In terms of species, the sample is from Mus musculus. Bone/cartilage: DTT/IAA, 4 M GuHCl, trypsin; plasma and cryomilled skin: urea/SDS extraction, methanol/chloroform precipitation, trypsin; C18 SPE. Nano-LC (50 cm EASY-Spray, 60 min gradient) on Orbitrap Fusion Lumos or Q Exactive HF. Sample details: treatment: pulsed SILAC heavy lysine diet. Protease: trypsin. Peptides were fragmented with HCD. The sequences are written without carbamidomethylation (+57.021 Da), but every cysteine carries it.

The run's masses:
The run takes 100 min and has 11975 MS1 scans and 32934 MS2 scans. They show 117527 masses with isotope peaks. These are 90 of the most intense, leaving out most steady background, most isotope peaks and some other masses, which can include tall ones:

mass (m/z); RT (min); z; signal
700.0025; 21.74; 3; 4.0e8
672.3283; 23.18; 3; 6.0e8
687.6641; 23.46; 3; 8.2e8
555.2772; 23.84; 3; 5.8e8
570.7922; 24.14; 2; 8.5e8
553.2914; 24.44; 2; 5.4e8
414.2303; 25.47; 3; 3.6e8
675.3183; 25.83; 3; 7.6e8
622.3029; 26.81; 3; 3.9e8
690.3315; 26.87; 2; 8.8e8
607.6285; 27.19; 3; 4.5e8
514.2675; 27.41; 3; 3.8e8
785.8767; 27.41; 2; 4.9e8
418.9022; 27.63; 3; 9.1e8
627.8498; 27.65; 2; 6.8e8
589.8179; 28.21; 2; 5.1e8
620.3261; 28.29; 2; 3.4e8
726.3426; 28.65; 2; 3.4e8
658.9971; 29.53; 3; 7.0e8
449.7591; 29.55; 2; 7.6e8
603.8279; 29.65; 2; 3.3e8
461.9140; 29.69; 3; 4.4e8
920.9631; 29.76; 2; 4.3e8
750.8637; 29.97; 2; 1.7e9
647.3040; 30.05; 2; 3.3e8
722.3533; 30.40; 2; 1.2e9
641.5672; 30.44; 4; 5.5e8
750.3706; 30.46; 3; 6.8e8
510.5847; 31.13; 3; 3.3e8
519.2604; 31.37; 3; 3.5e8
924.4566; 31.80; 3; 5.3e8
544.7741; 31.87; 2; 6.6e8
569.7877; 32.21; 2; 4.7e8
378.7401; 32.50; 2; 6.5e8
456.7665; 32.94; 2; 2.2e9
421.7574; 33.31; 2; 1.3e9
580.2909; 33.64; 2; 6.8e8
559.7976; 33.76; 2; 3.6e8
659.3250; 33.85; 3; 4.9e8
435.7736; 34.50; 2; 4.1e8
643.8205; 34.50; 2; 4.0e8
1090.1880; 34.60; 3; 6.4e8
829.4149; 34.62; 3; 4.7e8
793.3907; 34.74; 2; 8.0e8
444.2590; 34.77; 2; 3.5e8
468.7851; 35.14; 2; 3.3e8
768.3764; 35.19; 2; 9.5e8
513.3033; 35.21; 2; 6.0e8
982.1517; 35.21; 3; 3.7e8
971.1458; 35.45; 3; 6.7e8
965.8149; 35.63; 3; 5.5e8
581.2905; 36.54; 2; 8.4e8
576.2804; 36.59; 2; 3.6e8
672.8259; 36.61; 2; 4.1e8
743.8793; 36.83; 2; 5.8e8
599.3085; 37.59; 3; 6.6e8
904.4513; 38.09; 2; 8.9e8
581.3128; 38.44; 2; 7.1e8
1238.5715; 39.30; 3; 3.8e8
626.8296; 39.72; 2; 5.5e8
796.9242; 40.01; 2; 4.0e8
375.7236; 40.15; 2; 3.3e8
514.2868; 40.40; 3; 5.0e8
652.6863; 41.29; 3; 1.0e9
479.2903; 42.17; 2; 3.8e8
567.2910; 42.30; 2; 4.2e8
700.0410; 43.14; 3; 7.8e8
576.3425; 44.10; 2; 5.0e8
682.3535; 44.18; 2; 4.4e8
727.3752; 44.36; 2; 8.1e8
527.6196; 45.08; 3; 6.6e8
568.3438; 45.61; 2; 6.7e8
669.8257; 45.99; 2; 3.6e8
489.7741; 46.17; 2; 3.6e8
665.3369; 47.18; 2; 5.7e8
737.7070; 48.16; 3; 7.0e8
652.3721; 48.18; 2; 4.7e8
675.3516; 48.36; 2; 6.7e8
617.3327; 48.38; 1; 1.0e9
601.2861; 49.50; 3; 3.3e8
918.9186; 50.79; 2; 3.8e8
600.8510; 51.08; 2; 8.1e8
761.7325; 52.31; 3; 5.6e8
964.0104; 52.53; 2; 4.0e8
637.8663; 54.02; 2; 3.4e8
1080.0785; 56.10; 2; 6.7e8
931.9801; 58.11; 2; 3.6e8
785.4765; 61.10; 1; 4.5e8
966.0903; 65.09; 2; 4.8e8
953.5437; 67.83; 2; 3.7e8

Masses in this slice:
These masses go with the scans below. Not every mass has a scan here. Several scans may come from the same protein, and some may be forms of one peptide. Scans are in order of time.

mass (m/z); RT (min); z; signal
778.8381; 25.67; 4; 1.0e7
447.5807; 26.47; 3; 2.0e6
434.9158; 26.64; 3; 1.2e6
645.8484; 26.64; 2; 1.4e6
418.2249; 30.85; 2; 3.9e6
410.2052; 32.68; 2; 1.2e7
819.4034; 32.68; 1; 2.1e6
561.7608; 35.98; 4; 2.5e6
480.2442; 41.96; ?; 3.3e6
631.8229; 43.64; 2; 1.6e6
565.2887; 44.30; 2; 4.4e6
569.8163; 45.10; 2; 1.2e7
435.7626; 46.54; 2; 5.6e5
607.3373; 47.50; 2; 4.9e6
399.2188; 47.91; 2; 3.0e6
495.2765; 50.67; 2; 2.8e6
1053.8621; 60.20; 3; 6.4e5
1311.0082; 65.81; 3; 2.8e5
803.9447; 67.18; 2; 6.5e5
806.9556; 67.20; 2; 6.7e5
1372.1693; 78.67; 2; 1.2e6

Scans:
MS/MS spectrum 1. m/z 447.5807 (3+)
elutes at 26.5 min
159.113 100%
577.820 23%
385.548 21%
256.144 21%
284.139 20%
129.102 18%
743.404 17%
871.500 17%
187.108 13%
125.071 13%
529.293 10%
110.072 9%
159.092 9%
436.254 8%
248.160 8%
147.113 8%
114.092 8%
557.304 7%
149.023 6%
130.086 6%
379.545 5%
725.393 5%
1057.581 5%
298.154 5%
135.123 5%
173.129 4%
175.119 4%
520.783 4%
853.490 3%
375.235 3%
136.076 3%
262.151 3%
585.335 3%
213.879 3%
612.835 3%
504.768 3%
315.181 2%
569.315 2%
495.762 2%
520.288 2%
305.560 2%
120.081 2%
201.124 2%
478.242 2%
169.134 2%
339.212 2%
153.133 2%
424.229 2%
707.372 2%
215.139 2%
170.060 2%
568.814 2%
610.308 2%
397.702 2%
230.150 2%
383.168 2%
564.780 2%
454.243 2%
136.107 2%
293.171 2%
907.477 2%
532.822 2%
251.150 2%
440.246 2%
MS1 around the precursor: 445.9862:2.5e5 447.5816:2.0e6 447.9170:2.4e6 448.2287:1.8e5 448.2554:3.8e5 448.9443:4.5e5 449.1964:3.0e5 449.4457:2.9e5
Candidate peptides:
1. SVPWKGTHSLTK (prob. 99%)
Fragment matches:
y(1)+: 147.113
y(2)+: 248.160
y(5)+: 585.335
y(5)++: 293.171
y(7)+: 743.404
y(8)+: 871.500
y(8)++: 436.254
y(9)+: 1057.581
y(9)++: 529.293
y(10)++: 577.820
y(10)+++: 385.548
b(2)+: 187.108
y(1)-H2O+: 129.102
y(1)-NH3+: 130.086
y(2)-H2O+: 230.150
y(7)-H2O+: 725.393
y(8)-H2O+: 853.490
y(9)-H2O++: 520.288
y(9)-NH3++: 520.783
y(10)-H2O++: 568.814
a(2)+: 159.113
int. SL-CO: 173.129
int. SL: 201.124
int. LT: 215.139
int. PW-CO: 256.144
int. PW: 284.139
int. WK: 315.181
int. GTHS: 383.168
int. KGTH: 424.229
immonium H: 110.072
immonium W: 159.092
y(10)-H2O++ 13C: 569.315

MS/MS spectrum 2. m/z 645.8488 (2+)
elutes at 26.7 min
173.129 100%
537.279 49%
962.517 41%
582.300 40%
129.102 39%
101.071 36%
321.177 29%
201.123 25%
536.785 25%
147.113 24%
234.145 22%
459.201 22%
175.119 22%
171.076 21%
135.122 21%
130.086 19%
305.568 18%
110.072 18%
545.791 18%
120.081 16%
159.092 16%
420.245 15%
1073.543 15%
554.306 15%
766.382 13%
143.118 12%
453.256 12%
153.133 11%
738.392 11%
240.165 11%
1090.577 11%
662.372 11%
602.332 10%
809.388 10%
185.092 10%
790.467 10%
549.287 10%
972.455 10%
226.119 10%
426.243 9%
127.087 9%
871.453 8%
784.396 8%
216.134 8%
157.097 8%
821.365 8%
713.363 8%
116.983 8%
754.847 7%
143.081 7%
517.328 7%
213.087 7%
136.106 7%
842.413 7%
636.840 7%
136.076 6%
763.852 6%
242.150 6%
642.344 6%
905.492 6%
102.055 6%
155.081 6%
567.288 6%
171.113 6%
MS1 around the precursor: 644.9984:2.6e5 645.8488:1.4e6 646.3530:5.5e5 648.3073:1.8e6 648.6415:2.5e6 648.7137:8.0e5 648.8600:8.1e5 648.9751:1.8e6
Candidate peptides:
1. SLQGDKLEVSSK (prob. 99%)
Fragment matches:
y(1)+: 147.113
y(2)+: 234.145
y(3)+: 321.177
y(4)+: 420.245
y(5)+: 549.287
y(6)+: 662.372
y(7)+: 790.467
y(8)+: 905.492
y(9)+: 962.517
y(10)+: 1090.577
y(10)++: 545.791
y(11)++: 602.332
b(2)+: 201.123
b(8)+: 871.453
y(1)-H2O+: 129.102
y(1)-NH3+: 130.086
y(2)-H2O+: 216.134
y(10)-NH3+: 1073.543
y(10)-H2O++: 536.785
y(10)-NH3++: 537.279
a(2)+: 173.129
precursor-H2O++: 636.840
int. LQ: 242.150
immonium Q: 101.071
immonium E: 102.055

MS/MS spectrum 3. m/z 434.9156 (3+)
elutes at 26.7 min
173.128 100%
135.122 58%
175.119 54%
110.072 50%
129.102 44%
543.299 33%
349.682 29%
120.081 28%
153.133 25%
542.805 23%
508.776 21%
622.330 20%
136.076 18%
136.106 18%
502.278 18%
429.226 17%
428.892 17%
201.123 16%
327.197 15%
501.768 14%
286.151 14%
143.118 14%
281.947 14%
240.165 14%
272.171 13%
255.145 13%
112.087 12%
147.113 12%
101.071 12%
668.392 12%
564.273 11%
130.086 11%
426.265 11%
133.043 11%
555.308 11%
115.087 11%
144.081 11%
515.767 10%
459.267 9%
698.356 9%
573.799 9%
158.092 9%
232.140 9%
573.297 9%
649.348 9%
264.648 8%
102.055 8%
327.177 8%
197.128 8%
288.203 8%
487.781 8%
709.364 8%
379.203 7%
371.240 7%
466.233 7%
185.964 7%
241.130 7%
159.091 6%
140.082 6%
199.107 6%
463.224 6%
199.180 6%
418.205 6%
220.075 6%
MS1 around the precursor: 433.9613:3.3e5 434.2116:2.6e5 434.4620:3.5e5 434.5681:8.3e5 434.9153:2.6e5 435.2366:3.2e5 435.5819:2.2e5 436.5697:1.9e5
Candidate peptides:
1. SLQGDK[Label:13C(6)]LEVSSK[Label:13C(6)] (prob. 99%)
Fragment matches:
y(1)+: 153.133
y(2)+: 240.165
y(3)+: 327.197
y(4)+: 426.265
y(5)+: 555.308
y(6)+: 668.392
y(8)++: 459.267
y(9)++: 487.781
b(2)+: 201.123
y(1)-H2O+: 135.122
y(1)-NH3+: 136.106
y(10)-H2O++: 542.805
y(10)-NH3++: 543.299
a(2)+: 173.128
immonium Q: 101.071
immonium E: 102.055

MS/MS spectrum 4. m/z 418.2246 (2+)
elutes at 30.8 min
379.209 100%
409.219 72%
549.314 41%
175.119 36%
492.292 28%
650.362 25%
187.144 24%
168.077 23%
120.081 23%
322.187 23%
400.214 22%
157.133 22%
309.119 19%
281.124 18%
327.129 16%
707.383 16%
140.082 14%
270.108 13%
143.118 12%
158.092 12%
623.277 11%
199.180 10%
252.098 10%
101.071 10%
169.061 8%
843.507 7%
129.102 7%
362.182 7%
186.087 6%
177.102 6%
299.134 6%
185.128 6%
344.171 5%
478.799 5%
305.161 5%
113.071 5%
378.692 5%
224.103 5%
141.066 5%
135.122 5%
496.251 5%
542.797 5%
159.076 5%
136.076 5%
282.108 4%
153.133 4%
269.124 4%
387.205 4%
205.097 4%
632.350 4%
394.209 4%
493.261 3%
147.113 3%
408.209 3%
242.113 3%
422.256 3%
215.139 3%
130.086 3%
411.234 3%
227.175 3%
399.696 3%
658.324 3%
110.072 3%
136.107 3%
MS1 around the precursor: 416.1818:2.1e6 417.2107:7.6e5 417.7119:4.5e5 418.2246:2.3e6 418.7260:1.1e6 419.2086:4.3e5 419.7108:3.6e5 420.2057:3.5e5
Candidate peptides:
1. QGLQFSR (prob. 25%)
2. QGLQSFR (prob. 10%)
Fragment matches (best match):
y(1)+: 175.119
y(3)+: 409.219
y(5)+: 650.362
y(6)+: 707.383
b(2)+: 186.087
y(5)-H2O+: 632.350
b(2)-H2O+: 168.077
b(2)-NH3+: 169.061
a(1)+: 101.071
a(2)+: 158.092
immonium F: 120.081

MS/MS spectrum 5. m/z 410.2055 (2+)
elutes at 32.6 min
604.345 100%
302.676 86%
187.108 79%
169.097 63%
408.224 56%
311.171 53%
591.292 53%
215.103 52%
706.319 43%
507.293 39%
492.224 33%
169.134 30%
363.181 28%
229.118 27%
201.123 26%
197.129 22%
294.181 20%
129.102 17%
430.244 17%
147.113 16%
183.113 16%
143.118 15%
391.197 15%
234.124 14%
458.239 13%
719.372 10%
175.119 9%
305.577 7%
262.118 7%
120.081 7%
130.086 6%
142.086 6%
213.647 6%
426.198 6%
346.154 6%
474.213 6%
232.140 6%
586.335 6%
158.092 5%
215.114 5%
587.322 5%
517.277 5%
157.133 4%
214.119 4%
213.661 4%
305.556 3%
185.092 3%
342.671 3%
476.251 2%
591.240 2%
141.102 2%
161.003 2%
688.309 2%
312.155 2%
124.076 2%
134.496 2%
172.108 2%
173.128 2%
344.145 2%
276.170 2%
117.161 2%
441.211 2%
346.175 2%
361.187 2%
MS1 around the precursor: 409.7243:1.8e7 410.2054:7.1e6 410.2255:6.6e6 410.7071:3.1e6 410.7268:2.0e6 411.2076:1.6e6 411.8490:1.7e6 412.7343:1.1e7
Candidate peptides:
1. LDVEMGR (prob. 99%)
Fragment matches:
y(1)+: 175.119
y(2)+: 232.140
y(3)+: 363.181
y(4)+: 492.224
y(5)+: 591.292
y(6)+: 706.319
b(2)+: 229.118
y(1)-NH3+: 158.092
y(2)-NH3+: 215.114
y(3)-NH3+: 346.154
y(4)-H2O+: 474.213
y(6)-H2O+: 688.309
a(2)+: 201.123
int. DVE: 344.145

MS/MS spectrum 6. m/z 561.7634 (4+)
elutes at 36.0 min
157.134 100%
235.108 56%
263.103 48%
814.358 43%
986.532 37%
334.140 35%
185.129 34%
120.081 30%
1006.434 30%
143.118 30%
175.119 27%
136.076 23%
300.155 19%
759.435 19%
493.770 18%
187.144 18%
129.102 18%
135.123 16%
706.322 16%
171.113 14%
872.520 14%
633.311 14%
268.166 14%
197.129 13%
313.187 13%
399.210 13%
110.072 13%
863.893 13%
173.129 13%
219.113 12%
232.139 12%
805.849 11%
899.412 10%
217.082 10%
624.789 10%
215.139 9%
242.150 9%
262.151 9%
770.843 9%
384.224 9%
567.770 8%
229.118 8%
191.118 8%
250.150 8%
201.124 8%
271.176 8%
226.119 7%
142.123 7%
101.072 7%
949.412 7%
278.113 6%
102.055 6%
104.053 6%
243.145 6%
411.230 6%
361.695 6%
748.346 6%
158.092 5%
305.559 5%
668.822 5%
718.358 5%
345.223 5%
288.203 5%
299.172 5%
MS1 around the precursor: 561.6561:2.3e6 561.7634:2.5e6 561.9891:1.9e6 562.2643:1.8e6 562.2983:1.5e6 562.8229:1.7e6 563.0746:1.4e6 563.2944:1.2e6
Candidate peptides:
1. ALDFAVSEYNKGSNDAYHSR (prob. 99%)
Fragment matches:
y(1)+: 175.119
y(2)+: 262.151
y(3)+: 399.210
y(5)+: 633.311
y(8)+: 949.412
y(9)+: 1006.434
y(10)++: 567.770
y(11)++: 624.789
y(12)++: 706.322
y(13)++: 770.843
y(14)++: 814.358
y(15)++: 863.893
y(16)++: 899.412
b(2)+: 185.129
b(3)+: 300.155
y(1)-NH3+: 158.092
y(14)-NH3++: 805.849
a(2)+: 157.134
int. AV-CO: 143.118
int. AV: 171.113
int. FA-CO: 191.118
int. LD-CO: 201.124
int. SE: 217.082
int. FA: 219.113
int. LD: 229.118
int. AY: 235.108
int. NK: 243.145
int. DF: 263.103
int. YN: 278.113
int. DFA: 334.140
immonium E: 102.055
immonium H: 110.072
immonium F: 120.081
immonium Y: 136.076

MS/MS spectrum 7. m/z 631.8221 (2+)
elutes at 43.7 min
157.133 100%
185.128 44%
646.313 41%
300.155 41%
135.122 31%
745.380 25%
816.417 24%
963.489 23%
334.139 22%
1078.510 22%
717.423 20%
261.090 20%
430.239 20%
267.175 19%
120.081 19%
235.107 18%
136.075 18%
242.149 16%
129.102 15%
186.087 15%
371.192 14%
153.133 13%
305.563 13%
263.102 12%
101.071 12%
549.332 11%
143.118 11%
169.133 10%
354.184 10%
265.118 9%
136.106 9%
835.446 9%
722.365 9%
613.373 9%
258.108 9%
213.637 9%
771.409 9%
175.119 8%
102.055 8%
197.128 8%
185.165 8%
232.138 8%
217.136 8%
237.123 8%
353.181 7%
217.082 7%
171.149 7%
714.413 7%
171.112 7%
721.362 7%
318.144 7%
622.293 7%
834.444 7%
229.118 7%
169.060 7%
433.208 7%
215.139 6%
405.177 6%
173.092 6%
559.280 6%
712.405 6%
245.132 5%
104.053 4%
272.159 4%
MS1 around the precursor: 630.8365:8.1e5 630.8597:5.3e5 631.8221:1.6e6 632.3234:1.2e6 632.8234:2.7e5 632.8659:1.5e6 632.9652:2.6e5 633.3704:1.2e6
Candidate peptides:
1. ALDFAVSEYNK[Label:13C(6)] (prob. 99%)
Fragment matches:
y(1)+: 153.133
y(2)+: 267.175
y(3)+: 430.239
y(4)+: 559.280
y(5)+: 646.313
y(6)+: 745.380
y(7)+: 816.417
y(8)+: 963.489
y(9)+: 1078.510
b(2)+: 185.128
b(3)+: 300.155
y(1)-H2O+: 135.122
y(1)-NH3+: 136.106
a(2)+: 157.133
a(3)+: 272.159
int. AV-CO: 143.118
int. AV: 171.112
int. SE: 217.082
int. LD: 229.118
int. DF-CO: 235.107
int. DF: 263.102
int. DFA: 334.139
int. DFAV: 433.208
immonium E: 102.055
immonium F: 120.081
immonium Y: 136.075

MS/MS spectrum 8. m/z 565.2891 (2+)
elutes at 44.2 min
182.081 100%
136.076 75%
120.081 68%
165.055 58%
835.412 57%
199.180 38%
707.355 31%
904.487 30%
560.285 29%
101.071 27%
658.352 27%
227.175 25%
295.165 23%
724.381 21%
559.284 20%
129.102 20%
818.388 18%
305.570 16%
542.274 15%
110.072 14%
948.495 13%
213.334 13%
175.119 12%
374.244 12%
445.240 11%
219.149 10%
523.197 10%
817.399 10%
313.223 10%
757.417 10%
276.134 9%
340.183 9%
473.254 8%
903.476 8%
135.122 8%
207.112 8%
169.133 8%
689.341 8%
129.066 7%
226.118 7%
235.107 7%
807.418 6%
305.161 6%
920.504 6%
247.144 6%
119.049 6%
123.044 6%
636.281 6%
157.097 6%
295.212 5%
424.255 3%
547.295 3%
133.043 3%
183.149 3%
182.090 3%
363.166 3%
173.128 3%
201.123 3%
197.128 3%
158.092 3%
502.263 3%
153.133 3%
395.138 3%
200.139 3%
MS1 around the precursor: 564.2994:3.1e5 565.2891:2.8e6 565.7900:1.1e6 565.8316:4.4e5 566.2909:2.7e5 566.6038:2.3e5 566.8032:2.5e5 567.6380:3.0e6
Candidate peptides:
1. KALCSFQIY (prob. 99%)
Fragment matches:
y(1)+: 182.081
y(2)+: 295.165
b(2)+: 200.139
b(3)+: 313.223
b(4)+: 473.254
b(5)+: 560.285
b(6)+: 707.355
b(7)+: 835.412
b(8)+: 948.495
b(3)-H2O+: 295.212
b(5)-H2O+: 542.274
b(6)-H2O+: 689.341
b(7)-H2O+: 817.399
b(7)-NH3+: 818.388
a(7)+: 807.418
a(8)+: 920.504
int. SF-CO: 207.112
int. SF: 235.107
int. FQ: 276.134
int. SFQ: 363.166
int. CSF: 395.138
int. CSFQ: 523.197
immonium Q: 101.071
immonium F: 120.081
immonium C(cam): 133.043
immonium Y: 136.076

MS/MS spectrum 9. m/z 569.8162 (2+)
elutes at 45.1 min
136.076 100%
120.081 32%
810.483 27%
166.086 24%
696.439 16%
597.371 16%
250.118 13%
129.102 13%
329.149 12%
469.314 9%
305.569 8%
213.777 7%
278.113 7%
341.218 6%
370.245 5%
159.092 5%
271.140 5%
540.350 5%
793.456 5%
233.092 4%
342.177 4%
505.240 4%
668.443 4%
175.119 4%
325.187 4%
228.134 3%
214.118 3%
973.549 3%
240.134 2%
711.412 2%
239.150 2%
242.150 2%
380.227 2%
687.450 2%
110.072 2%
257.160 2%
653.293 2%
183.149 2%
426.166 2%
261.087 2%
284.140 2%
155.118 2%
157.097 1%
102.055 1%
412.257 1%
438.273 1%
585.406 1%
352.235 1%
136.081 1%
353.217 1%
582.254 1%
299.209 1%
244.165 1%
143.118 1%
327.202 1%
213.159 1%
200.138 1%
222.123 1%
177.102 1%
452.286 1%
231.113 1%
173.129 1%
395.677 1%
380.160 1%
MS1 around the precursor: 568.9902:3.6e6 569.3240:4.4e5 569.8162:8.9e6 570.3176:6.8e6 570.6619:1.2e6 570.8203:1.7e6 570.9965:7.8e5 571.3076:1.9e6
Candidate peptides:
1. KQLVAGVNYF (prob. 99%)
Fragment matches:
y(1)+: 166.086
y(2)+: 329.149
b(2)+: 257.160
b(3)+: 370.245
b(4)+: 469.314
b(5)+: 540.350
b(6)+: 597.371
b(7)+: 696.439
b(8)+: 810.483
b(9)+: 973.549
y(3)-NH3+: 426.166
y(5)-NH3+: 582.254
y(6)-NH3+: 653.293
b(2)-H2O+: 239.150
b(2)-NH3+: 240.134
b(3)-H2O+: 352.235
b(3)-NH3+: 353.217
b(4)-NH3+: 452.286
b(8)-NH3+: 793.456
a(7)+: 668.443
int. GV-CO: 129.102
int. GV: 157.097
int. LV: 213.159
int. VN: 214.118
int. VAG: 228.134
int. QL: 242.150
int. NY-CO: 250.118
int. GVN: 271.140
int. NY: 278.113
int. VAGV: 327.202
int. QLV: 341.218
int. AGVN: 342.177
int. QLVA: 412.257
immonium F: 120.081
immonium Y: 136.076

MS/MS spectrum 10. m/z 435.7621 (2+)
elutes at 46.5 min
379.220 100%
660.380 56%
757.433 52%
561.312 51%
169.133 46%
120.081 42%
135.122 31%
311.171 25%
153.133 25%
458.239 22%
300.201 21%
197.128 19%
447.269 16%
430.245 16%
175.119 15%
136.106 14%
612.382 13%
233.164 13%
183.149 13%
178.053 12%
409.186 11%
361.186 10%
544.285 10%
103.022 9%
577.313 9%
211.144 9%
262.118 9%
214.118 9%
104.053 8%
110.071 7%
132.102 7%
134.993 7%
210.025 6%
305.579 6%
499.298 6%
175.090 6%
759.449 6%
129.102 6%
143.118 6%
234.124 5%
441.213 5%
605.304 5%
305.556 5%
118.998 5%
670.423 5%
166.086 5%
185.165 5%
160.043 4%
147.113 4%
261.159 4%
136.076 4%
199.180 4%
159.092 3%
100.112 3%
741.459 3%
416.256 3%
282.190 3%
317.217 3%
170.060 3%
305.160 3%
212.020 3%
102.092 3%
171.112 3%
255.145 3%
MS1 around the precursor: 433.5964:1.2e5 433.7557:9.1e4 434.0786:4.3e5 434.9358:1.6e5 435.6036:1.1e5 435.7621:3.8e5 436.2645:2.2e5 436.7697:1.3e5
Candidate peptides:
1. LPVNFFK[Label:13C(6)] (prob. 99%)
Fragment matches:
y(1)+: 153.133
y(2)+: 300.201
y(3)+: 447.269
y(4)+: 561.312
y(5)+: 660.380
y(6)+: 757.433
y(6)++: 379.220
b(2)+: 211.144
y(1)-H2O+: 135.122
y(1)-NH3+: 136.106
y(2)-H2O+: 282.190
y(3)-NH3+: 430.245
y(4)-NH3+: 544.285
a(2)+: 183.149
int. PV-CO: 169.133
int. PV: 197.128
int. VN: 214.118
int. NF-CO: 234.124
int. NF: 262.118
int. PVN: 311.171
int. VNF: 361.186
int. NFF: 409.186
int. PVNF: 458.239
int. PVNFF: 605.304
immonium F: 120.081

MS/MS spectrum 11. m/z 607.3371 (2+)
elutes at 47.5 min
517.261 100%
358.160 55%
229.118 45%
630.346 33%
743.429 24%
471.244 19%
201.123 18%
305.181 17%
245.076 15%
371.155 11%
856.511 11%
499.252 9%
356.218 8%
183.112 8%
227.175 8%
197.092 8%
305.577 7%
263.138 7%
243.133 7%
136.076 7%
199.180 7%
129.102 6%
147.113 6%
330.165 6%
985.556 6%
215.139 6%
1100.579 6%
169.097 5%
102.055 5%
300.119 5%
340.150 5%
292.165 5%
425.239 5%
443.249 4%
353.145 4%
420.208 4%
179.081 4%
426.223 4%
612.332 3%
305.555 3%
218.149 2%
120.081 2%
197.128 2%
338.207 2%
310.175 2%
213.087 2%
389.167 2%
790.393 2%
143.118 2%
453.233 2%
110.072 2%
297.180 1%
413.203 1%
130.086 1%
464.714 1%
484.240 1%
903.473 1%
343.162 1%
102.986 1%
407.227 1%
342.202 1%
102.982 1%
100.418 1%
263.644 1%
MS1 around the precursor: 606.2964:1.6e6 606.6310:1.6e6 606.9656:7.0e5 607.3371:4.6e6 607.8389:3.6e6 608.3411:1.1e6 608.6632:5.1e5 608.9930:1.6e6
Candidate peptides:
1. IDELLIPDSAK (prob. 99%)
Fragment matches:
y(1)+: 147.113
y(2)+: 218.149
y(3)+: 305.181
y(4)+: 420.208
y(5)+: 517.261
y(6)+: 630.346
y(7)+: 743.429
y(8)+: 856.511
y(9)+: 985.556
y(10)+: 1100.579
b(2)+: 229.118
b(3)+: 358.160
b(4)+: 471.244
y(1)-H2O+: 129.102
y(1)-NH3+: 130.086
y(5)-H2O+: 499.252
y(6)-H2O+: 612.332
b(3)-H2O+: 340.150
b(4)-H2O+: 453.233
a(2)+: 201.123
a(3)+: 330.165
a(4)+: 443.249
int. LL-CO: 199.180
int. PD: 213.087
int. EL-CO: 215.139
int. LL: 227.175
int. EL: 243.133
int. DE: 245.076
int. PDS: 300.119
int. ELL-H2O: 338.207
int. ELL: 356.218
int. PDSA: 371.155
int. IPDS: 413.203
immonium E: 102.055

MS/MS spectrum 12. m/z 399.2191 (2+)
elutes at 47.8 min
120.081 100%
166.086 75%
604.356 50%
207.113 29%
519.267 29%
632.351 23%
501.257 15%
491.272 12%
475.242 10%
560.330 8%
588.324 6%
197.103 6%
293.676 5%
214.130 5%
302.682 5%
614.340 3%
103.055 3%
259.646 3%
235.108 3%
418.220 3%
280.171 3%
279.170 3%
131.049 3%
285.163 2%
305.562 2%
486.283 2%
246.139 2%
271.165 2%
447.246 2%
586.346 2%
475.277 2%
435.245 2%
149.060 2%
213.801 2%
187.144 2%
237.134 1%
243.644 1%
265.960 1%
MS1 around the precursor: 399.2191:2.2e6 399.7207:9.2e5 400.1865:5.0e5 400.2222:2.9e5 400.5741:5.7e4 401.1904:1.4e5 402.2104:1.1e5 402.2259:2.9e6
Candidate peptides:
1. GRFGTLF (prob. 95%)
Fragment matches:
y(1)+: 166.086
y(2)+: 279.170
b(2)+: 214.130
b(4)+: 418.220
b(5)+: 519.267
b(6)+: 632.351
b(2)-NH3+: 197.103
b(5)-H2O+: 501.257
b(6)-H2O+: 614.340
a(5)+: 491.272
a(6)+: 604.356
immonium F: 120.081

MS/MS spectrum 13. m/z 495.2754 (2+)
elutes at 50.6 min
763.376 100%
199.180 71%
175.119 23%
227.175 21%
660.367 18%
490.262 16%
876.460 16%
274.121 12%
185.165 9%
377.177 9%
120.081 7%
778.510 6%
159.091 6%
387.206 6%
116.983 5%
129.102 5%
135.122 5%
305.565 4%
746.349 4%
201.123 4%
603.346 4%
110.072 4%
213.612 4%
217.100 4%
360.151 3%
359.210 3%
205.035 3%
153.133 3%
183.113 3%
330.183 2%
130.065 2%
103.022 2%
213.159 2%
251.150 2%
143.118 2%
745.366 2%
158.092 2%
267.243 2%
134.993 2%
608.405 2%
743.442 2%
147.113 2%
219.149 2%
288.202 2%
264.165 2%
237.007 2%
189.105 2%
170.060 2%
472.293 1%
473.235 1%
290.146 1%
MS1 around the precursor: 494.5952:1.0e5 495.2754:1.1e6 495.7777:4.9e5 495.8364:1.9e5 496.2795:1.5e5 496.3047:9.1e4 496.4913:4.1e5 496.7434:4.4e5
Candidate peptides:
1. WSLLLSDR (prob. 98%)
Fragment matches:
y(1)+: 175.119
y(2)+: 290.146
y(3)+: 377.177
y(4)+: 490.262
y(5)+: 603.346
b(2)+: 274.121
b(3)+: 387.206
y(1)-NH3+: 158.092
y(3)-NH3+: 360.151
y(4)-NH3+: 473.235
a(3)+: 359.210
immonium W: 159.091

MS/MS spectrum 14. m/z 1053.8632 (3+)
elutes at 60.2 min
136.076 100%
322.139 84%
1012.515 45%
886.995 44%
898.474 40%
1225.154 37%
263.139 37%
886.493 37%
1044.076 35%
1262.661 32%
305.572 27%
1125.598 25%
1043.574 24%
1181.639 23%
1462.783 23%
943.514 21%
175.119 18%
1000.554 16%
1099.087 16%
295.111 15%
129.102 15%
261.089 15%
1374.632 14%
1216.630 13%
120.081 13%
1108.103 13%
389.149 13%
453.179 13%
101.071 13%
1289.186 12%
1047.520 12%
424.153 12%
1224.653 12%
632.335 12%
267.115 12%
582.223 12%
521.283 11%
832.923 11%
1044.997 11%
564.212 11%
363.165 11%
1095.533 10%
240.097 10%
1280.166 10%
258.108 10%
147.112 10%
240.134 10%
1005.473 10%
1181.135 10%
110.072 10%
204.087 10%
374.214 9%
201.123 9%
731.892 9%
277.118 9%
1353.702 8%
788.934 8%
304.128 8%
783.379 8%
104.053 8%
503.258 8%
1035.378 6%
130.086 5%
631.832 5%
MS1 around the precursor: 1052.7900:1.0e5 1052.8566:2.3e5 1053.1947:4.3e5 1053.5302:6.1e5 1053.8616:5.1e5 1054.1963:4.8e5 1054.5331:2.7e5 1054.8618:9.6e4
Candidate peptides:
1. SAYMEQSFQ[Deamidated]SLNPVLSLHINPAQVEQAR with an M+1 precursor (prob. 45%)
2. SAYMEQSFQSLN[Deamidated]PVLSLHINPAQVEQAR with an M+1 precursor (prob. 20%)
3. SAYMEQSFQSLNPVLSLHINPAQVEQAR with an M+2 precursor (prob. 15%)
4. SAYMEQ[Deamidated]SFQSLNPVLSLHINPAQVEQAR with an M+1 precursor (prob. 5%)
Fragment matches (best match):
y(1)+: 175.119
y(3)+: 374.214
y(4)+: 503.258
y(8)+: 898.474
y(9)+: 1012.515
y(10)+: 1125.598
y(11)+: 1262.661
y(11)++: 631.832
y(13)+: 1462.783
y(13)++: 731.892
y(16)++: 886.493
y(17)++: 943.514
y(19)++: 1043.574
y(20)++: 1108.103
y(21)++: 1181.639
y(22)++: 1225.154
y(23)++: 1289.186
y(24)++: 1353.702
b(3)+: 322.139
b(4)+: 453.179
b(5)+: 582.223
y(20)-H2O++: 1099.087
y(22)-NH3++: 1216.630
y(23)-H2O++: 1280.166
b(3)-H2O+: 304.128
b(5)-H2O+: 564.212
precursor-H2O+++: 1047.520
int. SL: 201.123
int. EQ-H2O: 240.097
int. EQ: 258.108
int. ME: 261.089
int. YM-CO: 267.115
int. FQ[Deamidated]: 277.118
int. YM: 295.111
int. QSF: 363.165
int. MEQ: 389.149
int. YME: 424.153
immonium Q: 101.071
immonium M: 104.053
immonium H: 110.072
immonium F: 120.081
immonium Y: 136.076
y(11)++ 13C: 632.335
y(16)++ 13C: 886.995
y(19)++ 13C: 1044.076

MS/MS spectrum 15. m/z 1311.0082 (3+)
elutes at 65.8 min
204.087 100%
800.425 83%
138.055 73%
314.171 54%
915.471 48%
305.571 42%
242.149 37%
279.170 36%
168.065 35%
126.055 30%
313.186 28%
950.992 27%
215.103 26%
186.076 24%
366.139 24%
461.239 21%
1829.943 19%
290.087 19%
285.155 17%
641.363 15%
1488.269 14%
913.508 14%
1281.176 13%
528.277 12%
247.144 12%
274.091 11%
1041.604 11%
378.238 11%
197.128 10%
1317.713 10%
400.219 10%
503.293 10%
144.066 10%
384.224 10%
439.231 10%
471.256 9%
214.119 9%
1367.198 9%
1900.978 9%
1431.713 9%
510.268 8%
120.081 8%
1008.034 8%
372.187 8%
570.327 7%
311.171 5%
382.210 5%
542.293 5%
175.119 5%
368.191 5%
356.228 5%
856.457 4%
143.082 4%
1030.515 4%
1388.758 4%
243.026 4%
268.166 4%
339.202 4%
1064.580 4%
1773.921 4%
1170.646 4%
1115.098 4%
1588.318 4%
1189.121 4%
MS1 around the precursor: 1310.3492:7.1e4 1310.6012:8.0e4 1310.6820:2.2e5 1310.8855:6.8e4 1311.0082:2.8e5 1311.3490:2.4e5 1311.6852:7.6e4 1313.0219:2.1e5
Candidate peptides:
1. AAVAASGLNTVLEGDGQ[Deamidated]FTLLAPTNEAFEKIPAETLNR with an M+1 precursor (prob. 90%)
Fragment matches:
y(1)+: 175.119
y(4)+: 503.293
y(7)+: 800.425
y(8)+: 913.508
y(9)+: 1041.604
y(10)+: 1170.646
y(11)+: 1317.713
y(12)+: 1388.758
y(16)+: 1829.943
y(16)++: 915.471
y(17)+: 1900.978
y(17)++: 950.992
y(23)++: 1281.176
y(25)++: 1367.198
y(26)++: 1431.713
y(27)++: 1488.269
y(29)++: 1588.318
y(33)++: 1773.921
b(2)+: 143.082
b(3)+: 242.149
b(4)+: 313.186
b(5)+: 384.224
b(6)+: 471.256
b(7)+: 528.277
b(8)+: 641.363
b(10)+: 856.457
b(7)-H2O+: 510.268
a(5)+: 356.228
int. GLN: 285.155
int. SGLN: 372.187
immonium F: 120.081

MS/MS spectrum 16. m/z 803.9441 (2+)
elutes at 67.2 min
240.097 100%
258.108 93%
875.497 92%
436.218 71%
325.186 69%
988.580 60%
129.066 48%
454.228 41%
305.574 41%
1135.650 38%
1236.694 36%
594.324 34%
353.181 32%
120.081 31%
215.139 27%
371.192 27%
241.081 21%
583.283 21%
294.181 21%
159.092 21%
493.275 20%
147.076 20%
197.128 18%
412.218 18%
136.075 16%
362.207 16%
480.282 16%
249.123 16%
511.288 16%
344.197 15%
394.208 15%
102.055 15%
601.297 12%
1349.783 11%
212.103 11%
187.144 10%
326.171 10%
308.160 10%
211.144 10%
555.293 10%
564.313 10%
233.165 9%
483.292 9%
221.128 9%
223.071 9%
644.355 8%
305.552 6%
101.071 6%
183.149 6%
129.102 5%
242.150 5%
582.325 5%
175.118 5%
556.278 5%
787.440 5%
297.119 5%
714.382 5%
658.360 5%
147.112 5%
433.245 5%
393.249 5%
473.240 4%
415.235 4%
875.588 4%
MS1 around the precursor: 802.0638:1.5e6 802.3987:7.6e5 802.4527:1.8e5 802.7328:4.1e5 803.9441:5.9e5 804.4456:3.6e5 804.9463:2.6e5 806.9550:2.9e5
Candidate peptides:
1. EQLTFLAPLNSVFK (prob. 99%)
Fragment matches:
y(1)+: 147.112
y(2)+: 294.181
y(3)+: 393.249
y(4)+: 480.282
y(5)+: 594.324
y(8)+: 875.497
y(9)+: 988.580
y(10)+: 1135.650
y(11)+: 1236.694
y(12)+: 1349.783
b(2)+: 258.108
b(3)+: 371.192
y(1)-H2O+: 129.102
y(7)-NH3+: 787.440
b(2)-H2O+: 240.097
b(2)-NH3+: 241.081
b(3)-H2O+: 353.181
b(4)-H2O+: 454.228
b(5)-H2O+: 601.297
b(6)-H2O+: 714.382
a(1)+: 102.055
int. PL-CO: 183.149
int. LT-CO: 187.144
int. LT-H2O: 197.128
int. PL: 211.144
int. LT: 215.139
int. TF-CO: 221.128
int. QL: 242.150
int. TF: 249.123
int. PLN: 325.186
int. LTF-H2O: 344.197
int. LTF: 362.207
int. PLNS: 412.218
int. TFLA: 433.245
int. PLNSV: 511.288
int. PLNSVF: 658.360
immonium Q: 101.071
immonium F: 120.081

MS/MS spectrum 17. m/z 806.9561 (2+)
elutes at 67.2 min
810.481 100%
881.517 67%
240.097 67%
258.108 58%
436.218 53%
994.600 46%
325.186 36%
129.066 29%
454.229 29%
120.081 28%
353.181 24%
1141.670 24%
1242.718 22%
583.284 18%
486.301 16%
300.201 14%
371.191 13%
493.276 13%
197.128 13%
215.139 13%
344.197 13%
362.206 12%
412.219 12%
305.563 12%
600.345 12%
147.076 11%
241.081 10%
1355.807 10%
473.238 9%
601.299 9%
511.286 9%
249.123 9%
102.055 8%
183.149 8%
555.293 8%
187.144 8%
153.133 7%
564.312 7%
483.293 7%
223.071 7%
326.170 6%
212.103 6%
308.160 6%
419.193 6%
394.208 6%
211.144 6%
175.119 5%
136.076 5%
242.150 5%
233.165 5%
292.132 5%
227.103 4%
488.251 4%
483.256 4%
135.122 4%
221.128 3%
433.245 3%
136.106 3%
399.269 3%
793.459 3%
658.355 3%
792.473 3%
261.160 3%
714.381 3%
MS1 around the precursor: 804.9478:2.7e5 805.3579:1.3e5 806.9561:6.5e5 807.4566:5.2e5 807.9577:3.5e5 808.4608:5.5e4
Compared with scan 16, this peptide measures about 6.02 Da heavier. Shared peaks include scan 16's b(2)+ and b(3)+. Moved by the same mass: scan 16's y(1)+ to 153.133, y(2)+ to 300.201, y(3)+ to 399.269, y(4)+ to 486.301, y(5)+ to 600.345.
Candidate peptides:
1. EQLTFLAPLNSVFK[Label:13C(6)] (prob. 99%)
Fragment matches:
y(1)+: 153.133
y(2)+: 300.201
y(3)+: 399.269
y(4)+: 486.301
y(5)+: 600.345
y(7)+: 810.481
y(8)+: 881.517
y(9)+: 994.600
y(10)+: 1141.670
y(11)+: 1242.718
y(12)+: 1355.807
b(2)+: 258.108
b(3)+: 371.191
y(1)-H2O+: 135.122
y(1)-NH3+: 136.106
y(7)-H2O+: 792.473
y(7)-NH3+: 793.459
b(2)-H2O+: 240.097
b(2)-NH3+: 241.081
b(3)-H2O+: 353.181
b(4)-H2O+: 454.229
b(5)-H2O+: 601.299
b(6)-H2O+: 714.381
a(1)+: 102.055
int. PL-CO: 183.149
int. LT-CO: 187.144
int. LT-H2O: 197.128
int. PL: 211.144
int. LT: 215.139
int. TF-CO: 221.128
int. FL-CO: 233.165
int. QL: 242.150
int. TF: 249.123
int. FL: 261.160
int. PLN: 325.186
int. LTF-H2O: 344.197
int. LTF: 362.206
int. PLNS: 412.219
int. TFLA: 433.245
int. PLNSV: 511.286
int. PLNSVF: 658.355
immonium F: 120.081

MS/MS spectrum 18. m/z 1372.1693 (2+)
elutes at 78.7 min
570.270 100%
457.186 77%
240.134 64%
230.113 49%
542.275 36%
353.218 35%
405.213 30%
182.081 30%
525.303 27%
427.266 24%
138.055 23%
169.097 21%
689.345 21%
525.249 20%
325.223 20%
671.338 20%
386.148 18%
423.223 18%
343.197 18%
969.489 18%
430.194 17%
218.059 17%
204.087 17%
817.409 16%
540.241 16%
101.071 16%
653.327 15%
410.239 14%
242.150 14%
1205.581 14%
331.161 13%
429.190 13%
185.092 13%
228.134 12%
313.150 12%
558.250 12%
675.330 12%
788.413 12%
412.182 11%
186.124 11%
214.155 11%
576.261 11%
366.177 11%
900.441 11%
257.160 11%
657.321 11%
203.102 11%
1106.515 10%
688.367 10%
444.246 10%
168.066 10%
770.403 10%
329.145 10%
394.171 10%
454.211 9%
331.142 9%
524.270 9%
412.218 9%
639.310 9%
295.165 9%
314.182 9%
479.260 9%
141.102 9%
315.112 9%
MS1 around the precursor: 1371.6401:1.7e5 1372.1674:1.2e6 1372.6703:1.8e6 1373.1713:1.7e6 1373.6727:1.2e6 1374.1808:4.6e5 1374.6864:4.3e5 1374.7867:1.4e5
Candidate peptides:
1. GCPAALPLSNLYETMGVVGSTTTQLY (prob. 90%)
Fragment matches:
y(1)+: 182.081
y(2)+: 295.165
y(3)+: 423.223
y(4)+: 524.270
y(9)+: 969.489
b(2)+: 218.059
b(3)+: 315.112
b(4)+: 386.148
b(5)+: 457.186
b(6)+: 570.270
y(3)-H2O+: 405.213
a(5)+: 429.190
a(6)+: 542.275
int. PAA: 240.134
int. TTQ-H2O: 313.150
int. TTQ: 331.161
int. TQL: 343.197
int. PAAL: 353.218
int. PLSN: 412.218
int. TTQL: 444.246
int. PLSNL: 525.303
int. PLSNLY: 688.367
immonium Q: 101.071

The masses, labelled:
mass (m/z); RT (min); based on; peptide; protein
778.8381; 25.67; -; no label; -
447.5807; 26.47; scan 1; SVPWKGTHSLTK; Cst3
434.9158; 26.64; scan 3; SLQGDK[Label:13C(6)]LEVSSK[Label:13C(6)]; Tgfbi
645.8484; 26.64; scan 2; SLQGDKLEVSSK; Tgfbi
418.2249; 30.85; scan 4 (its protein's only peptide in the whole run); QGLQFSR (only a guess); Xylt1, if the peptide is right (rests on one peptide)
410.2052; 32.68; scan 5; LDVEMGR; Cst3
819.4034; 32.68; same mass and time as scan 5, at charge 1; LDVEMGR; Cst3
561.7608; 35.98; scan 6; ALDFAVSEYNKGSNDAYHSR; Cst3
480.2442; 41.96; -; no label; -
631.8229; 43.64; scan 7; ALDFAVSEYNK[Label:13C(6)]; Cst3
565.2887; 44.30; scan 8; KALCSFQIY; Cst3
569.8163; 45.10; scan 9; KQLVAGVNYF; Cst3
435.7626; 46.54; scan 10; LPVNFFK[Label:13C(6)]; Apobec2
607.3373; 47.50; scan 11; IDELLIPDSAK; Tgfbi
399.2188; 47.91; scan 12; GRFGTLF; Tgfbi
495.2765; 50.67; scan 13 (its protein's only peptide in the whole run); WSLLLSDR; Atp7b (rests on one peptide)
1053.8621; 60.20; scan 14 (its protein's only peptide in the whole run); SAYMEQSFQ[Deamidated]SLNPVLSLHINPAQVEQAR with an M+1 precursor (uncertain); Xylt1 (rests on one peptide)
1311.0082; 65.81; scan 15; AAVAASGLNTVLEGDGQ[Deamidated]FTLLAPTNEAFEKIPAETLNR with an M+1 precursor; Tgfbi
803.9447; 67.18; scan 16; EQLTFLAPLNSVFK; Tgfbi
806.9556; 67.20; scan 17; EQLTFLAPLNSVFK[Label:13C(6)]; Tgfbi
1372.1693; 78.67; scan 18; GCPAALPLSNLYETMGVVGSTTTQLY; Tgfbi

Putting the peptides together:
- Scans 1, 5, 6, 7, 8 and 9: 6 peptides of Cystatin-C (Cst3, P21460). These scans cover residues 46-65, 74-90 and 114-134 of its 140 residues.
- Scans 2, 3, 11, 12, 15, 16, 17 and 18: 6 peptides of Transforming growth factor-beta-induced protein ig-h3 (Tgfbi, P82198). These scans cover residues 96-121, 258-295, 367-377, 408-421, 486-492 and 591-602 of its 683 residues.